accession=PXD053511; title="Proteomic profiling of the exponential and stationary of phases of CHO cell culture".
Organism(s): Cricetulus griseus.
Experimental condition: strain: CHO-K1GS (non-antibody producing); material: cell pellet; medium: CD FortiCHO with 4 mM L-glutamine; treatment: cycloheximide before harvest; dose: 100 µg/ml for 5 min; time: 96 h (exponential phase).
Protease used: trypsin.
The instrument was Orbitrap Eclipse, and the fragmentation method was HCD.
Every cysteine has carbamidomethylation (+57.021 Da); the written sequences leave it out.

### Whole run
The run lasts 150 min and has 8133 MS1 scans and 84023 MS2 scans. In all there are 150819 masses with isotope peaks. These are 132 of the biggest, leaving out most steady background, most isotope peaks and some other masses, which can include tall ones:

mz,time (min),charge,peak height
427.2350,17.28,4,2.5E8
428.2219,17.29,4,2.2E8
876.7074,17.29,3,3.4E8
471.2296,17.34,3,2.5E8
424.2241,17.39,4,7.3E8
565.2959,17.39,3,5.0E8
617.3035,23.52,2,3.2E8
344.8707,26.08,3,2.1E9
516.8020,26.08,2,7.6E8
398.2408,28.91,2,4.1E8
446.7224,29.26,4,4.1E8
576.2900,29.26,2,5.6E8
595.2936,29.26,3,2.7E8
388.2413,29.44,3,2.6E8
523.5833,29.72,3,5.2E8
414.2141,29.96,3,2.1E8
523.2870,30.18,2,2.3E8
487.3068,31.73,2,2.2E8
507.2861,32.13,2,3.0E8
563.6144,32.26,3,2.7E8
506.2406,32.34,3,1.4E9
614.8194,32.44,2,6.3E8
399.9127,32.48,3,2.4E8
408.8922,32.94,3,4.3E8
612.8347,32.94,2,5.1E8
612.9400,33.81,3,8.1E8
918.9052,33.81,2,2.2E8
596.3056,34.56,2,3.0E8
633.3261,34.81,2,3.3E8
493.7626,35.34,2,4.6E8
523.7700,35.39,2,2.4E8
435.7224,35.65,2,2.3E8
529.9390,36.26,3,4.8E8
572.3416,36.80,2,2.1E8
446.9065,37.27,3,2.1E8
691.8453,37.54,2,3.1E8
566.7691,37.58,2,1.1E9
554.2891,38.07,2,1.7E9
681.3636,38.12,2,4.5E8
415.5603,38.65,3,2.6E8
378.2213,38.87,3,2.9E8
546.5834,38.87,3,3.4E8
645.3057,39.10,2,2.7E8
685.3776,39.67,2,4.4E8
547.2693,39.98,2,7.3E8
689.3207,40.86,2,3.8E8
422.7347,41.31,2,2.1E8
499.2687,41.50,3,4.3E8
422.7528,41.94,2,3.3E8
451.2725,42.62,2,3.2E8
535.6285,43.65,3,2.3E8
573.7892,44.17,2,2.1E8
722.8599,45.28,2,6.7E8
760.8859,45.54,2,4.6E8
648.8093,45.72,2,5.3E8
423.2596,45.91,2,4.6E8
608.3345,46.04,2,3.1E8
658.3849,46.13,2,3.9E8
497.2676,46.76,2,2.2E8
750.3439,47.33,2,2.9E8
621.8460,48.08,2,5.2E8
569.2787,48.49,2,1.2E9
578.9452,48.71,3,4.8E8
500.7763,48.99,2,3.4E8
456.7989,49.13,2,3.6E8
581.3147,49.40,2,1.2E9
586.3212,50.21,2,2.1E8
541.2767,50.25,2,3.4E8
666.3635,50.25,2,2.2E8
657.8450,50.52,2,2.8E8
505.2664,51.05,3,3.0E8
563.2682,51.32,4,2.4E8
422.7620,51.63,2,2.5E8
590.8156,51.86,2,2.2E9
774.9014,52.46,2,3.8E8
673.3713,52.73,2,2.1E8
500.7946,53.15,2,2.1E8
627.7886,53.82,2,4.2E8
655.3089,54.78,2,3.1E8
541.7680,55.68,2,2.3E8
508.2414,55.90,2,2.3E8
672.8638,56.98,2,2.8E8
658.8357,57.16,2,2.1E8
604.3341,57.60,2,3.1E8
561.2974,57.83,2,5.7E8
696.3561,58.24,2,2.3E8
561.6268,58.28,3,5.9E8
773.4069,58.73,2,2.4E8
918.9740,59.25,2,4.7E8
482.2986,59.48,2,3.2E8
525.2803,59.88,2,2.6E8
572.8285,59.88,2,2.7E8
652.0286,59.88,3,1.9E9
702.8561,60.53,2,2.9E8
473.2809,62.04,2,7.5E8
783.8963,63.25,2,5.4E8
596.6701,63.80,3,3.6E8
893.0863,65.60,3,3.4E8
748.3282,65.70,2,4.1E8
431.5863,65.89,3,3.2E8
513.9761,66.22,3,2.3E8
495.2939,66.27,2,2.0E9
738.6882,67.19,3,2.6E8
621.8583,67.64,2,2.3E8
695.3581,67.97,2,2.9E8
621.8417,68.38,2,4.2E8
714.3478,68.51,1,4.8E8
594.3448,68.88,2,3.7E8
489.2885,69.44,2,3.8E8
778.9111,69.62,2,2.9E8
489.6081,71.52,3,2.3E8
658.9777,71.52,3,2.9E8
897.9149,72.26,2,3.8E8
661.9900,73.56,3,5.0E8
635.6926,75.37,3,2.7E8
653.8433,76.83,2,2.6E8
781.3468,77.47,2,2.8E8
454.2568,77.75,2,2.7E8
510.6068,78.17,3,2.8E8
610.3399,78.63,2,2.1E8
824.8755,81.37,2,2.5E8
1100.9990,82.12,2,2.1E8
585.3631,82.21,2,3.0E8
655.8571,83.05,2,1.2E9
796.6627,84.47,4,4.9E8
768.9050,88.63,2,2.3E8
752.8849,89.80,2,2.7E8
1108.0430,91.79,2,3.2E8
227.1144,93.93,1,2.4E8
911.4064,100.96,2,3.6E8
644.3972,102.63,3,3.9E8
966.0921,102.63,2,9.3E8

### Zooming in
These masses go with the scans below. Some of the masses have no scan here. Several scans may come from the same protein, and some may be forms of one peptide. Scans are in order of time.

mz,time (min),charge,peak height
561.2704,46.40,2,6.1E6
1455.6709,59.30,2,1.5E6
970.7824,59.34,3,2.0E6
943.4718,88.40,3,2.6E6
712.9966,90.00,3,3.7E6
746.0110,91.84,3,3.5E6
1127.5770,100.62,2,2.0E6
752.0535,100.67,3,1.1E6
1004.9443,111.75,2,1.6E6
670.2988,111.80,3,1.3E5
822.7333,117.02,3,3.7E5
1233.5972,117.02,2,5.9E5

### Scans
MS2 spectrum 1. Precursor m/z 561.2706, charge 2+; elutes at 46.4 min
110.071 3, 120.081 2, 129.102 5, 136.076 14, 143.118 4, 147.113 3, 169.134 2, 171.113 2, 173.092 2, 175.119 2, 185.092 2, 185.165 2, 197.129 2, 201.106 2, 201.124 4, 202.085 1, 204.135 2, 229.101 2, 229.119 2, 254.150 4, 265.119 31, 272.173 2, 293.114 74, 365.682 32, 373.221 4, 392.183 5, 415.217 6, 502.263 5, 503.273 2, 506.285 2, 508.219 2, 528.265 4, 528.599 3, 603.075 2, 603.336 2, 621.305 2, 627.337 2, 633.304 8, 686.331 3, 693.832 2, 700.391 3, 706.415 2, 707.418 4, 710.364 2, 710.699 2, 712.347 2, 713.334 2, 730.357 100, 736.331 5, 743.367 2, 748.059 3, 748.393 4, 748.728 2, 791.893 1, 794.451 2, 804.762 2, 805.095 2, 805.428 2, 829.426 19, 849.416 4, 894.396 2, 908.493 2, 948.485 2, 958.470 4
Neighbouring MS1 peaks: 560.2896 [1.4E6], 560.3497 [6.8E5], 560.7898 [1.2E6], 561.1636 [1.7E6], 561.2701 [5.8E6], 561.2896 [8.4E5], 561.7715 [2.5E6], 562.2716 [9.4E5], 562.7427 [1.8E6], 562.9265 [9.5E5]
Candidates, best first:
* YEVPMETPR - 99%
Protein: Lysosomal alpha-glucosidase (A0A8C2QK49)
Explained peaks:
136.076  imm. Y
169.134  int(VP-CO)
175.119  y(1)
197.129  int(VP)
201.106  int(PM-CO)
201.124  int(EV-CO)
229.101  int(PM)
229.119  int(EV)
265.119  a(2)
272.173  y(2)
293.114  b(2)
365.682  y(6)++
373.221  y(3)
392.183  b(3)
415.217  y(7)++
502.263  y(4)
633.304  y(5)
712.347  y(6)-H2O
713.334  y(6)-NH3
730.357  y(6)
829.426  y(7)
958.470  y(8)

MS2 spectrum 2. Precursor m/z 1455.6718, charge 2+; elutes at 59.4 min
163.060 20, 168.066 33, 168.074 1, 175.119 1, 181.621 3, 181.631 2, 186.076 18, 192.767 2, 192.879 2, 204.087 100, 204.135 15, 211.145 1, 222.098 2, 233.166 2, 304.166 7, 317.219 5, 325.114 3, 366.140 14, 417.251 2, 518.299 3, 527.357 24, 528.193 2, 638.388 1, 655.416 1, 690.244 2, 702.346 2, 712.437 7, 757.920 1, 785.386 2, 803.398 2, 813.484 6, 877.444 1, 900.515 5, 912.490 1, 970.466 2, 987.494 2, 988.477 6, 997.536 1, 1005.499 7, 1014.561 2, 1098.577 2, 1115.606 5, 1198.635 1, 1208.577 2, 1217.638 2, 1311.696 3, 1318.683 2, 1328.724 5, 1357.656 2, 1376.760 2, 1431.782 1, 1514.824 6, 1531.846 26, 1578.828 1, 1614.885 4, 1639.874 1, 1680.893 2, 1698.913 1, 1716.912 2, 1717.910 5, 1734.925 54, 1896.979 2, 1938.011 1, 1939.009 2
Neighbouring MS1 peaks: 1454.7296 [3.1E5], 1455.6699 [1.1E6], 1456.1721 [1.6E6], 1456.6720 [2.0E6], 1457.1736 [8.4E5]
Candidates, best first:
* GVFITN[Glycan:HexNAc2Hex6]STGQPLIGK - 90%
Protein: Lysosomal alpha-glucosidase (A0A8C2QK49)
Explained peaks:
168.066  HexNAc-2H2O
186.076  HexNAc-H2O
204.087  HexNAc
204.135  y(2)
211.145  int(PL)
304.166  b(3)
317.219  y(3)
366.140  HexHexNAc
417.251  b(4)
518.299  b(5)
527.357  y(5)
528.193  Hex2HexNAc
638.388  y(6)-NH3
655.416  y(6)
702.346  b(7)-NH3
712.437  y(7)
803.398  b(8)-NH3
813.484  y(8)
877.444  b(9)
900.515  y(9)
987.494  b(10)-H2O
988.477  b(10)-NH3
997.536  y(10)-NH3
1005.499  b(10)
1014.561  y(10)
1098.577  y(11)-NH3
1115.606  y(11)
1311.696  b(13)-NH3
1328.724  b(13)
1531.846  Y0
1734.925  Y1
1938.011  Y2
1939.009  Y2 iso1

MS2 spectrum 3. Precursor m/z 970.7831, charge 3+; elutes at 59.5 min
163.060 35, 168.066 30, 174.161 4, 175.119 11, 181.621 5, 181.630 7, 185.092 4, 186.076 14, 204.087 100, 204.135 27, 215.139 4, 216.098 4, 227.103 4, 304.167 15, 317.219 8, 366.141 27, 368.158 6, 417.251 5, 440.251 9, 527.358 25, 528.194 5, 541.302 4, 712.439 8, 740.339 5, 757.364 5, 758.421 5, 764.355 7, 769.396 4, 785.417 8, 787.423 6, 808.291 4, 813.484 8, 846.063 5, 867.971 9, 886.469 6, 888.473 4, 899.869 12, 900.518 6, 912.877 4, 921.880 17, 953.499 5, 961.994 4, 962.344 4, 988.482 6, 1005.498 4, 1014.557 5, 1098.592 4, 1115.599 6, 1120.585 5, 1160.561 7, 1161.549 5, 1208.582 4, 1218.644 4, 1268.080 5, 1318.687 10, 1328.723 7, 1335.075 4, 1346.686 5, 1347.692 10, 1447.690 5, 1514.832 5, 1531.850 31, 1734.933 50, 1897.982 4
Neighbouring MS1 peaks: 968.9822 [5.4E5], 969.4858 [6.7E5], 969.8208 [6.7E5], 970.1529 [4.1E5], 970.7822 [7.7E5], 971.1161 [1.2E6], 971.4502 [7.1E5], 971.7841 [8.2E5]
Candidates, best first:
* GVFITN[Glycan:HexNAc2Hex6]STGQPLIGK - 90%
Protein: Lysosomal alpha-glucosidase (A0A8C2QK49)
Explained peaks:
168.066  HexNAc-2H2O
186.076  HexNAc-H2O
204.087  HexNAc
204.135  y(2)
215.139  int(IT)
216.098  int(TN)
304.167  b(3)
317.219  y(3)
366.141  HexHexNAc
417.251  b(4)
527.358  y(5)
528.194  Hex2HexNAc
712.439  y(7)
813.484  y(8)
867.971  Y1++
900.518  y(9)
988.482  b(10)-NH3
1005.498  b(10)
1014.557  y(10)
1098.592  y(11)-NH3
1115.599  y(11)
1328.723  b(13)
1531.850  Y0
1734.933  Y1

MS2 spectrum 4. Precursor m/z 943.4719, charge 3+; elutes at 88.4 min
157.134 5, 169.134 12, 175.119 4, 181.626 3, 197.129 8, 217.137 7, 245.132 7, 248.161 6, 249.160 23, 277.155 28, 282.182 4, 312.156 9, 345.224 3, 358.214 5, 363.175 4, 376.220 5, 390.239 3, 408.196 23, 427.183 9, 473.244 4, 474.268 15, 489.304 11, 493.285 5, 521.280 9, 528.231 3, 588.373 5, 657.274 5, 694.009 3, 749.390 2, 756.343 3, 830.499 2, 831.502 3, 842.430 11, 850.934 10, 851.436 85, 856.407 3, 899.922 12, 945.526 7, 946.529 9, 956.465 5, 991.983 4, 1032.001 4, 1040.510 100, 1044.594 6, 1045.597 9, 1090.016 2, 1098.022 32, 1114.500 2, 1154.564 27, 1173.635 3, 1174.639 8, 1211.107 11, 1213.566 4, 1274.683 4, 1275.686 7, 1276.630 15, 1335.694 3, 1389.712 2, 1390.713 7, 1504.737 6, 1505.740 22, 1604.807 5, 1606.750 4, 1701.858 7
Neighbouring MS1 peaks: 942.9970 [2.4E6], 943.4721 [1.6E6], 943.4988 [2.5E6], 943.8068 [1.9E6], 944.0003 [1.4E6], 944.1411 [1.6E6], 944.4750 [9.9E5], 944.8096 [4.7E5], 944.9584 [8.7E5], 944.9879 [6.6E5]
Candidates, best first:
* YIMILDPAISSSGPAGSYRPYDEGLR - 90%
Protein: Lysosomal alpha-glucosidase (A0A8C2QK49)
Explained peaks:
175.119  y(1)
217.137  int(IM-CO)
245.132  int(IM)
249.160  a(2)
277.155  b(2)
345.224  y(3)
358.214  int(IMI)
408.196  b(3)
473.244  int(MILD)
474.268  y(4)
493.285  a(4)
521.280  b(4)
749.390  b(6)
856.407  y(16)++
899.922  y(17)++
956.465  y(18)++
991.983  y(19)++
1032.001  y(20)-NH3++
1040.510  y(20)++
1098.022  y(21)++
1154.564  y(22)++
1211.107  y(23)++
1276.630  y(24)++
1606.750  y(15)-H2O
Likely also present: ALPVDDTEVDELVLQTK, 2+, precursor 943.00. Ions: y(2) 248.161, b(3) 282.182, y(3) 376.220, y(4) 489.304, y(5) 588.373, y(7) 830.499, y(8) 945.526, y(9) 1044.594, y(10) 1173.635, y(11) 1274.683, y(12) 1389.712, y(13) 1504.737

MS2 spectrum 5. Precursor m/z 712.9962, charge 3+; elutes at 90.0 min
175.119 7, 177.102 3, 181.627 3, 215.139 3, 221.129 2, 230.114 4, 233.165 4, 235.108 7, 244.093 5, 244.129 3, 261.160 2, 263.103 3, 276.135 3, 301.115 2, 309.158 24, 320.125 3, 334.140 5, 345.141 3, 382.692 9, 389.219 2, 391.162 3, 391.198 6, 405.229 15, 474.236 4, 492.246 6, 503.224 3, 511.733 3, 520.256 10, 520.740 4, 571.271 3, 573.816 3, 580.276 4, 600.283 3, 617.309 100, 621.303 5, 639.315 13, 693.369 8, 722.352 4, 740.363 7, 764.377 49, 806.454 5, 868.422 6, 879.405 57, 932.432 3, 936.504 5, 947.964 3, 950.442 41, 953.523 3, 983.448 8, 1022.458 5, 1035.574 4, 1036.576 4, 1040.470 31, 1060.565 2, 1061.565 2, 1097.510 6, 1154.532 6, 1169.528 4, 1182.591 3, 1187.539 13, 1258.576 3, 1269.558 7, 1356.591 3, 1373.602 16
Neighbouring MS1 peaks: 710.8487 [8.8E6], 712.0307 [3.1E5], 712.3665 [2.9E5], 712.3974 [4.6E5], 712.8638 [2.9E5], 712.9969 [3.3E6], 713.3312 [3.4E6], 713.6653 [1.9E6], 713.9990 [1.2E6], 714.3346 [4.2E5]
Candidates, best first:
* KDFTFTQDGFADFPDMVR - 99%
Protein: Lysosomal alpha-glucosidase (A0A8C2QK49)
Explained peaks:
175.119  y(1)
230.114  int(TQ)
235.108  int(DF-CO)
244.093  int(QD)
244.129  b(2)
263.103  int(DF)
276.135  int(GFA)
301.115  int(QDG)
309.158  y(5)++
320.125  int(DGF)
334.140  int(FAD)
345.141  int(TQD)
382.692  y(6)++
391.162  int(DGFA)
391.198  b(3)
405.229  y(3)
474.236  b(4)-H2O
492.246  b(4)
503.224  y(4)-NH3
511.733  b(9)-H2O++
520.256  y(4)
520.740  b(9)++
600.283  y(5)-NH3
617.309  y(5)
621.303  b(5)-H2O
639.315  b(5)
722.352  b(6)-H2O
740.363  b(6)
764.377  y(6)
868.422  b(7)
879.405  y(7)
932.432  y(8)-H2O
950.442  y(8)
983.448  b(8)
1022.458  b(9)-H2O
1040.470  b(9)
1097.510  y(9)
1154.532  y(10)
1169.528  b(10)-H2O
1187.539  b(10)
1258.576  b(11)
1269.558  y(11)
1373.602  b(12)

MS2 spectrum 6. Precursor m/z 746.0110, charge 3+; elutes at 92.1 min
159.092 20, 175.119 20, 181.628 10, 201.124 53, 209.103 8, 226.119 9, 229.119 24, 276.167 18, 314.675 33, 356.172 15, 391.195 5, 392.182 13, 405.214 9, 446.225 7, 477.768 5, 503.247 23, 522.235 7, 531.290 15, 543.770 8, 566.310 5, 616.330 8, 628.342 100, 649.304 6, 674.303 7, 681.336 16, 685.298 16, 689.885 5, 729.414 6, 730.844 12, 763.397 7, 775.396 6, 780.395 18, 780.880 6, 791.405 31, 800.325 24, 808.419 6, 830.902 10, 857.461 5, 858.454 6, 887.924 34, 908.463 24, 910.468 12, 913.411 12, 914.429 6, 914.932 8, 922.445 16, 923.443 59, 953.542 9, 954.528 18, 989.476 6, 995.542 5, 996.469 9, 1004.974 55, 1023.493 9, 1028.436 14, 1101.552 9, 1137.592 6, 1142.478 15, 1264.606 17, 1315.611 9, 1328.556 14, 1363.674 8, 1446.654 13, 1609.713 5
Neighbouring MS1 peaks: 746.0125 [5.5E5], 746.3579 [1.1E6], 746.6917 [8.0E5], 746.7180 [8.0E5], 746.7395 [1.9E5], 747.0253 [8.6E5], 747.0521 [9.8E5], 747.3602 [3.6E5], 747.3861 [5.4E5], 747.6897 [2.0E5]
Candidates, best first:
* AHFPLDVQWNDLDYMDTR - 99%
Protein: Lysosomal alpha-glucosidase (A0A8C2QK49)
Explained peaks:
159.092  imm. W
175.119  y(1)
209.103  b(2)
276.167  y(2)
356.172  b(3)
391.195  y(3)
392.182  int(LDY)
446.225  b(8)-NH3++
522.235  y(4)
566.310  b(5)
681.336  b(6)
685.298  y(5)
800.325  y(6)
908.463  b(8)
913.411  y(7)
1028.436  y(8)
1142.478  y(9)
1328.556  y(10)
Likely also present: GSVAGGAVYLVYDQELLGPSDK, 3+, precursor 746.72. Ions: y(5) 503.247, y(6) 616.330, y(7) 729.414, y(8) 858.454, b(12) 1137.592, y(11) 1264.606, y(12) 1363.674

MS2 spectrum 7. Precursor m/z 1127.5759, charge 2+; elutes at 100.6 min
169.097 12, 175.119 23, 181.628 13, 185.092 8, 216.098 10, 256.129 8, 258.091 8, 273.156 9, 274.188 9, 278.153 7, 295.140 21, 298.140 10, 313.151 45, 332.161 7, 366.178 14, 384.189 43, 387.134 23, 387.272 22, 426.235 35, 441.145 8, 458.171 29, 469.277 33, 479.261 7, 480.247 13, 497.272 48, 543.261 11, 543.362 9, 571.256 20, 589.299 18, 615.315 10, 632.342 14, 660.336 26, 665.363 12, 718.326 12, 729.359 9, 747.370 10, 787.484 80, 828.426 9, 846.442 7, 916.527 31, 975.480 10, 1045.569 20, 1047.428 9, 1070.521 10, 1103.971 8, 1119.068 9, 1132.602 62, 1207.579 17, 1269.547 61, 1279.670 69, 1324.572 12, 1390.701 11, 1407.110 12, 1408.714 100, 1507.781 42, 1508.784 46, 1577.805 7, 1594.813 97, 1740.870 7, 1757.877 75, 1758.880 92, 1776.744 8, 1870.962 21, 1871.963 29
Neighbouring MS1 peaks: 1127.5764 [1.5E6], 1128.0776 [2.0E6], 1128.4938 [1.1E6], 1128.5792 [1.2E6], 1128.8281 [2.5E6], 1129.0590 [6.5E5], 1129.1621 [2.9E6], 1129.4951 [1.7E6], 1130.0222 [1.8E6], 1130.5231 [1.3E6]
Candidates, best first:
* APSQLYSVEFSEEPFGVIVR - 99%
Protein: Lysosomal alpha-glucosidase (A0A8C2QK49)
Explained peaks:
169.097  b(2)
175.119  y(1)
185.092  int(PS)
216.098  int(SQ)
256.129  b(3)
274.188  y(2)
295.140  int(PSQ-H2O)
313.151  int(PSQ)
366.178  b(4)-H2O
384.189  b(4)
387.272  y(3)
426.235  int(PSQL)
469.277  a(5)
479.261  b(5)-H2O
480.247  b(5)-NH3
497.272  b(5)
543.362  y(5)
589.299  int(PSQLY)
632.342  a(6)
660.336  b(6)
729.359  b(7)-H2O
747.370  b(7)
787.484  y(7)
828.426  b(8)-H2O
846.442  b(8)
916.527  y(8)
975.480  b(9)
1045.569  y(9)
1119.068  precursor-NH3++
1132.602  y(10)
1279.670  y(11)
1390.701  y(12)-H2O
1408.714  y(12)
1507.781  y(13)
1508.784  y(13) iso1
1594.813  y(14)
1757.877  y(15)
1758.880  y(15) iso1
1870.962  y(16)
1871.963  y(16) iso1

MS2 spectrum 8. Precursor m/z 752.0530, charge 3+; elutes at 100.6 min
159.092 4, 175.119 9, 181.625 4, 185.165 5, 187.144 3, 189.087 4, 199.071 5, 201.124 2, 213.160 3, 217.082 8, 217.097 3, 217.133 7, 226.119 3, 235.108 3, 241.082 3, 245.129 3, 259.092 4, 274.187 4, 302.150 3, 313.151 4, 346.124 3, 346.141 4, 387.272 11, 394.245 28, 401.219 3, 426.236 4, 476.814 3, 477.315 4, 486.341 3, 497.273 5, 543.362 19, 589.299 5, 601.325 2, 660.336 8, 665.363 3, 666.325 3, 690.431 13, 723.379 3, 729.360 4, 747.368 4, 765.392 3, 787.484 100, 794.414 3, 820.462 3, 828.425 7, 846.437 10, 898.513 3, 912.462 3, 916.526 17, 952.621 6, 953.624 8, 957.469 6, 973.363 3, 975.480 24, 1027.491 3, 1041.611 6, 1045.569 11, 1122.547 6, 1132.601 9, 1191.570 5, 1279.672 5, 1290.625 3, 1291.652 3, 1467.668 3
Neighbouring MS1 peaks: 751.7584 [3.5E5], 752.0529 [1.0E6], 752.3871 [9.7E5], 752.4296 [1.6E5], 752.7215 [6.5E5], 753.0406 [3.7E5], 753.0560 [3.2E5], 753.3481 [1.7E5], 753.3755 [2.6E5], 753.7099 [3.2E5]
Same neutral mass as scan 7, in a different charge state and at about the same time. Recurring here: that scan's y(2), y(3), y(5), y(7), y(8), y(9), y(10) and y(11).
Candidates, best first:
* APSQLYSVEFSEEPFGVIVR - 99%
Protein: Lysosomal alpha-glucosidase (A0A8C2QK49)
Explained peaks:
175.119  y(1)
185.165  int(VI-CO)
189.087  int(SE-CO)
199.071  int(SE-H2O)
213.160  int(VI)
217.082  int(SE)
217.097  int(FS-H2O)
217.133  int(PF-CO)
235.108  int(FS)
241.082  int(EE-H2O)
245.129  int(PF)
259.092  int(EE)
274.187  y(2)
302.150  int(PFG)
313.151  int(PSQ)
346.124  int(SEE)
387.272  y(3)
394.245  y(7)++
401.219  int(PFGV)
426.236  int(PSQL)
486.341  y(4)
497.273  b(5)
543.362  y(5)
589.299  int(PSQLY)
660.336  b(6)
690.431  y(6)
729.360  b(7)-H2O
747.368  b(7)
787.484  y(7)
828.425  b(8)-H2O
846.437  b(8)
898.513  y(8)-H2O
916.526  y(8)
957.469  b(9)-H2O
975.480  b(9)
1045.569  y(9)
1122.547  b(10)
1132.601  y(10)
1191.570  b(11)-H2O
1279.672  y(11)
1467.668  b(13)
Likely also present: LSFEDFVTMTASR, 2+, precursor 752.36. Ions: b(2) 201.124, y(6) 666.325, y(7) 765.392, y(8) 912.462, y(9) 1027.491

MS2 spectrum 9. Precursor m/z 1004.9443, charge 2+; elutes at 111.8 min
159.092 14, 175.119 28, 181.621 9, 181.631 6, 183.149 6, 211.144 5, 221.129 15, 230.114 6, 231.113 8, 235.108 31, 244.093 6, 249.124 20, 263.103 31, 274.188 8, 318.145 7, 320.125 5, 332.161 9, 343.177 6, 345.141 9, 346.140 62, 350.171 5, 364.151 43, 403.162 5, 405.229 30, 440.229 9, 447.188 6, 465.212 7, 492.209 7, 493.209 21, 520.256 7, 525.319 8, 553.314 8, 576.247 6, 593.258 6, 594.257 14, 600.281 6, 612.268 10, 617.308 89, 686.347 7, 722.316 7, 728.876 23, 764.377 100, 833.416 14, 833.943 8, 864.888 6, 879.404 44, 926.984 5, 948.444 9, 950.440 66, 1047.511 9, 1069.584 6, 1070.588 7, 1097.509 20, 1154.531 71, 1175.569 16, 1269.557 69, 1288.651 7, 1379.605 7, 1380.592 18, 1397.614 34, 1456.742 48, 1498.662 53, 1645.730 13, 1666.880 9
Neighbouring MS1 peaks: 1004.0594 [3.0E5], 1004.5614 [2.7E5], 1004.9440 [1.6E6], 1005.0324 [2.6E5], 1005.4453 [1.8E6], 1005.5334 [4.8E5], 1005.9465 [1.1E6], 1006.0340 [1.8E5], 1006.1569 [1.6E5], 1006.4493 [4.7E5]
Compared with scan 5, this peptide measures about 128.09 Da lighter. Recurring here: that scan's y(4), y(5), y(6), y(7), y(8), y(9), y(10) and y(11). Shifted by that mass: scan 5's b(3) to 263.103 (b(2) here), b(4) to 364.151 (b(3) here), b(6) to 612.268 (b(5) here).
Candidates, best first:
* DFTFTQDGFADFPDMVR - 99%
Protein: Lysosomal alpha-glucosidase (A0A8C2QK49)
Explained peaks:
175.119  y(1)
221.129  int(FT-CO)
230.114  int(TQ)
231.113  int(FT-H2O)
235.108  a(2)
244.093  int(QD)
249.124  int(FT)
263.103  b(2)
274.188  y(2)
320.125  int(DGF)
332.161  int(TFT-H2O)
345.141  int(TQD)
346.140  b(3)-H2O
350.171  int(TFT)
364.151  b(3)
405.229  y(3)
492.209  int(FTQD)
493.209  b(4)-H2O
520.256  y(4)
594.257  b(5)-H2O
600.281  y(5)-NH3
612.268  b(5)
617.308  y(5)
722.316  b(6)-H2O
764.377  y(6)
864.888  y(15)-H2O++
879.404  y(7)
950.440  y(8)
1097.509  y(9)
1154.531  y(10)
1269.557  y(11)
1379.605  y(12)-H2O
1380.592  y(12)-NH3
1397.614  y(12)
1498.662  y(13)
1645.730  y(14)
Likely also present: VGWPLPAIQVDFPEGIDR, 2+, precursor 1005.03. Ions: b(3) 343.177, b(4) 440.229, b(5) 553.314, y(6) 686.347, y(7) 833.416, y(8) 948.444, y(9) 1047.511, y(10) 1175.569, y(11) 1288.651, y(13) 1456.742, y(15) 1666.880

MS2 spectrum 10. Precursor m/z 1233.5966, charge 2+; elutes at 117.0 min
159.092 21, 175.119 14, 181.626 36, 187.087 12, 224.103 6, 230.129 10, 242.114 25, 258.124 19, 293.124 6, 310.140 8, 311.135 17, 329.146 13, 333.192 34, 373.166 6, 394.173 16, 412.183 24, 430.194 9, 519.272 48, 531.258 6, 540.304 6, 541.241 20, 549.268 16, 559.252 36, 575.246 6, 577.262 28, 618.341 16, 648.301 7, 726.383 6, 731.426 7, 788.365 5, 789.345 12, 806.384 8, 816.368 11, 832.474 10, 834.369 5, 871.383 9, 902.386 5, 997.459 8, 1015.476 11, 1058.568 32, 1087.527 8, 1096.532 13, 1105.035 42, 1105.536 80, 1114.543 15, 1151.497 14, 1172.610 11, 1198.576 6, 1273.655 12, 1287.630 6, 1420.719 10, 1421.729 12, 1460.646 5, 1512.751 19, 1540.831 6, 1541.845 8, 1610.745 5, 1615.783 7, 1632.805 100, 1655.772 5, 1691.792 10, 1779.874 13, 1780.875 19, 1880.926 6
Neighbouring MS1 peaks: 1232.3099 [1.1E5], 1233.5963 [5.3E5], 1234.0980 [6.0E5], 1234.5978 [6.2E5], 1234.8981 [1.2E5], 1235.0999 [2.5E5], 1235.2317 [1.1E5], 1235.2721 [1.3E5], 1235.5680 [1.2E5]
Candidates, best first:
* AWPGSSTFPDFTNPETLVWWK - 99%
Protein: Lysosomal alpha-glucosidase (A0A8C2QK49)
Explained peaks:
159.092  imm. W
224.103  int(PGS-H2O)
230.129  a(2)
242.114  int(PGS)
258.124  b(2)
329.146  int(PGSS)
333.192  y(2)
373.166  int(WW)
430.194  int(PGSST)
519.272  y(3)
540.304  int(PETLV)
575.246  int(PDFTN)
577.262  int(PGSSTF)
618.341  y(4)
726.383  int(PETLVW)
731.426  y(5)
816.368  b(8)-H2O
832.474  y(6)
1058.568  y(8)
1096.532  y(19)-NH3++
1105.035  y(19)++
1105.536  y(19)++ iso1
1172.610  y(9)
1273.655  y(10)
1420.719  y(11)
1421.729  y(11) iso1
1615.783  y(13)-NH3
1632.805  y(13)
1779.874  y(14)
1780.875  y(14) iso1
1880.926  y(15)

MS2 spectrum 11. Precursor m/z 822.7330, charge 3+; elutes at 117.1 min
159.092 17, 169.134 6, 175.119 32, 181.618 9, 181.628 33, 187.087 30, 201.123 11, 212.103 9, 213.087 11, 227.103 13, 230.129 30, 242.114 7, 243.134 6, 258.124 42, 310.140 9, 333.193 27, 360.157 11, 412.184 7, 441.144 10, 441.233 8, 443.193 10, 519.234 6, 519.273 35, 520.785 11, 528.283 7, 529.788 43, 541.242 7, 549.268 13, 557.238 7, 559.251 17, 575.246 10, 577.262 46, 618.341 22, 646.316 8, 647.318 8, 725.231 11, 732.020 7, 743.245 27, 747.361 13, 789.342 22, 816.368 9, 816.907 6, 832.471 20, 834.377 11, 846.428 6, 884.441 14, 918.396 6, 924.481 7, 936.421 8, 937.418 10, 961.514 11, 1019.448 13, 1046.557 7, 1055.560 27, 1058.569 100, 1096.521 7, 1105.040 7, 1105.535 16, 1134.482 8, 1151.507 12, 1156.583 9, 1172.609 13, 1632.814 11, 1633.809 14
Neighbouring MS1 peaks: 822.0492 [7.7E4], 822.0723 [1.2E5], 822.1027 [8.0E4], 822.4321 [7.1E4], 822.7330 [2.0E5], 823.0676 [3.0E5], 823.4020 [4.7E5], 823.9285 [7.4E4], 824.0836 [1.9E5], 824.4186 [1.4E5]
The same neutral mass as scan 10, in a different charge state and at about the same time. Shared peaks include that scan's y(2), y(3), y(4), y(6), y(8), y(9), y(13) and y(19)++.
Candidates, best first:
* AWPGSSTFPDFTNPETLVWWK - 90%
Protein: Lysosomal alpha-glucosidase (A0A8C2QK49)
Explained peaks:
159.092  imm. W
212.103  int(NP)
213.087  int(PD)
227.103  int(PE)
230.129  a(2)
242.114  int(PGS)
258.124  b(2)
333.193  y(2)
360.157  int(FPD)
441.233  int(PETL)
519.273  y(3)
520.785  y(8)-H2O++
529.788  y(8)++
575.246  int(PDFTN)
577.262  int(PGSSTF)
618.341  y(4)
816.368  b(8)-H2O
816.907  y(13)++
832.471  y(6)
834.377  b(8)
961.514  y(7)
1058.569  y(8)
1096.521  y(19)-NH3++
1105.040  y(19)++
1105.535  y(19)++ iso1
1172.609  y(9)
1632.814  y(13)
1633.809  y(13) iso1

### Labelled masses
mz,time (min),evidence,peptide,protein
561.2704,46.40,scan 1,YEVPMETPR,Lysosomal alpha-glucosidase (A0A8C2QK49)
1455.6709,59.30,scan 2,GVFITN[Glycan:HexNAc2Hex6]STGQPLIGK,Lysosomal alpha-glucosidase (A0A8C2QK49)
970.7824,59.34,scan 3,GVFITN[Glycan:HexNAc2Hex6]STGQPLIGK,Lysosomal alpha-glucosidase (A0A8C2QK49)
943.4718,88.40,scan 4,YIMILDPAISSSGPAGSYRPYDEGLR,Lysosomal alpha-glucosidase (A0A8C2QK49)
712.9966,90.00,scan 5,KDFTFTQDGFADFPDMVR,Lysosomal alpha-glucosidase (A0A8C2QK49)
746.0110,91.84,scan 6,AHFPLDVQWNDLDYMDTR,Lysosomal alpha-glucosidase (A0A8C2QK49)
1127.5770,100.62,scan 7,APSQLYSVEFSEEPFGVIVR,Lysosomal alpha-glucosidase (A0A8C2QK49)
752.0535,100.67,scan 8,APSQLYSVEFSEEPFGVIVR,Lysosomal alpha-glucosidase (A0A8C2QK49)
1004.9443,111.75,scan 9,DFTFTQDGFADFPDMVR,Lysosomal alpha-glucosidase (A0A8C2QK49)
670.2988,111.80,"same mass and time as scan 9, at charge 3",DFTFTQDGFADFPDMVR,Lysosomal alpha-glucosidase (A0A8C2QK49)
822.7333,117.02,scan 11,AWPGSSTFPDFTNPETLVWWK,Lysosomal alpha-glucosidase (A0A8C2QK49)
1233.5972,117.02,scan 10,AWPGSSTFPDFTNPETLVWWK,Lysosomal alpha-glucosidase (A0A8C2QK49)

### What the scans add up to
- Scans 1, 2, 3, 4, 5, 6, 7, 8, 9, 10 and 11: 8 peptides of Lysosomal alpha-glucosidase (A0A8C2QK49). These scans cover residues 187-195, 200-219, 390-425, 434-459 and 461-496 of its 951 residues.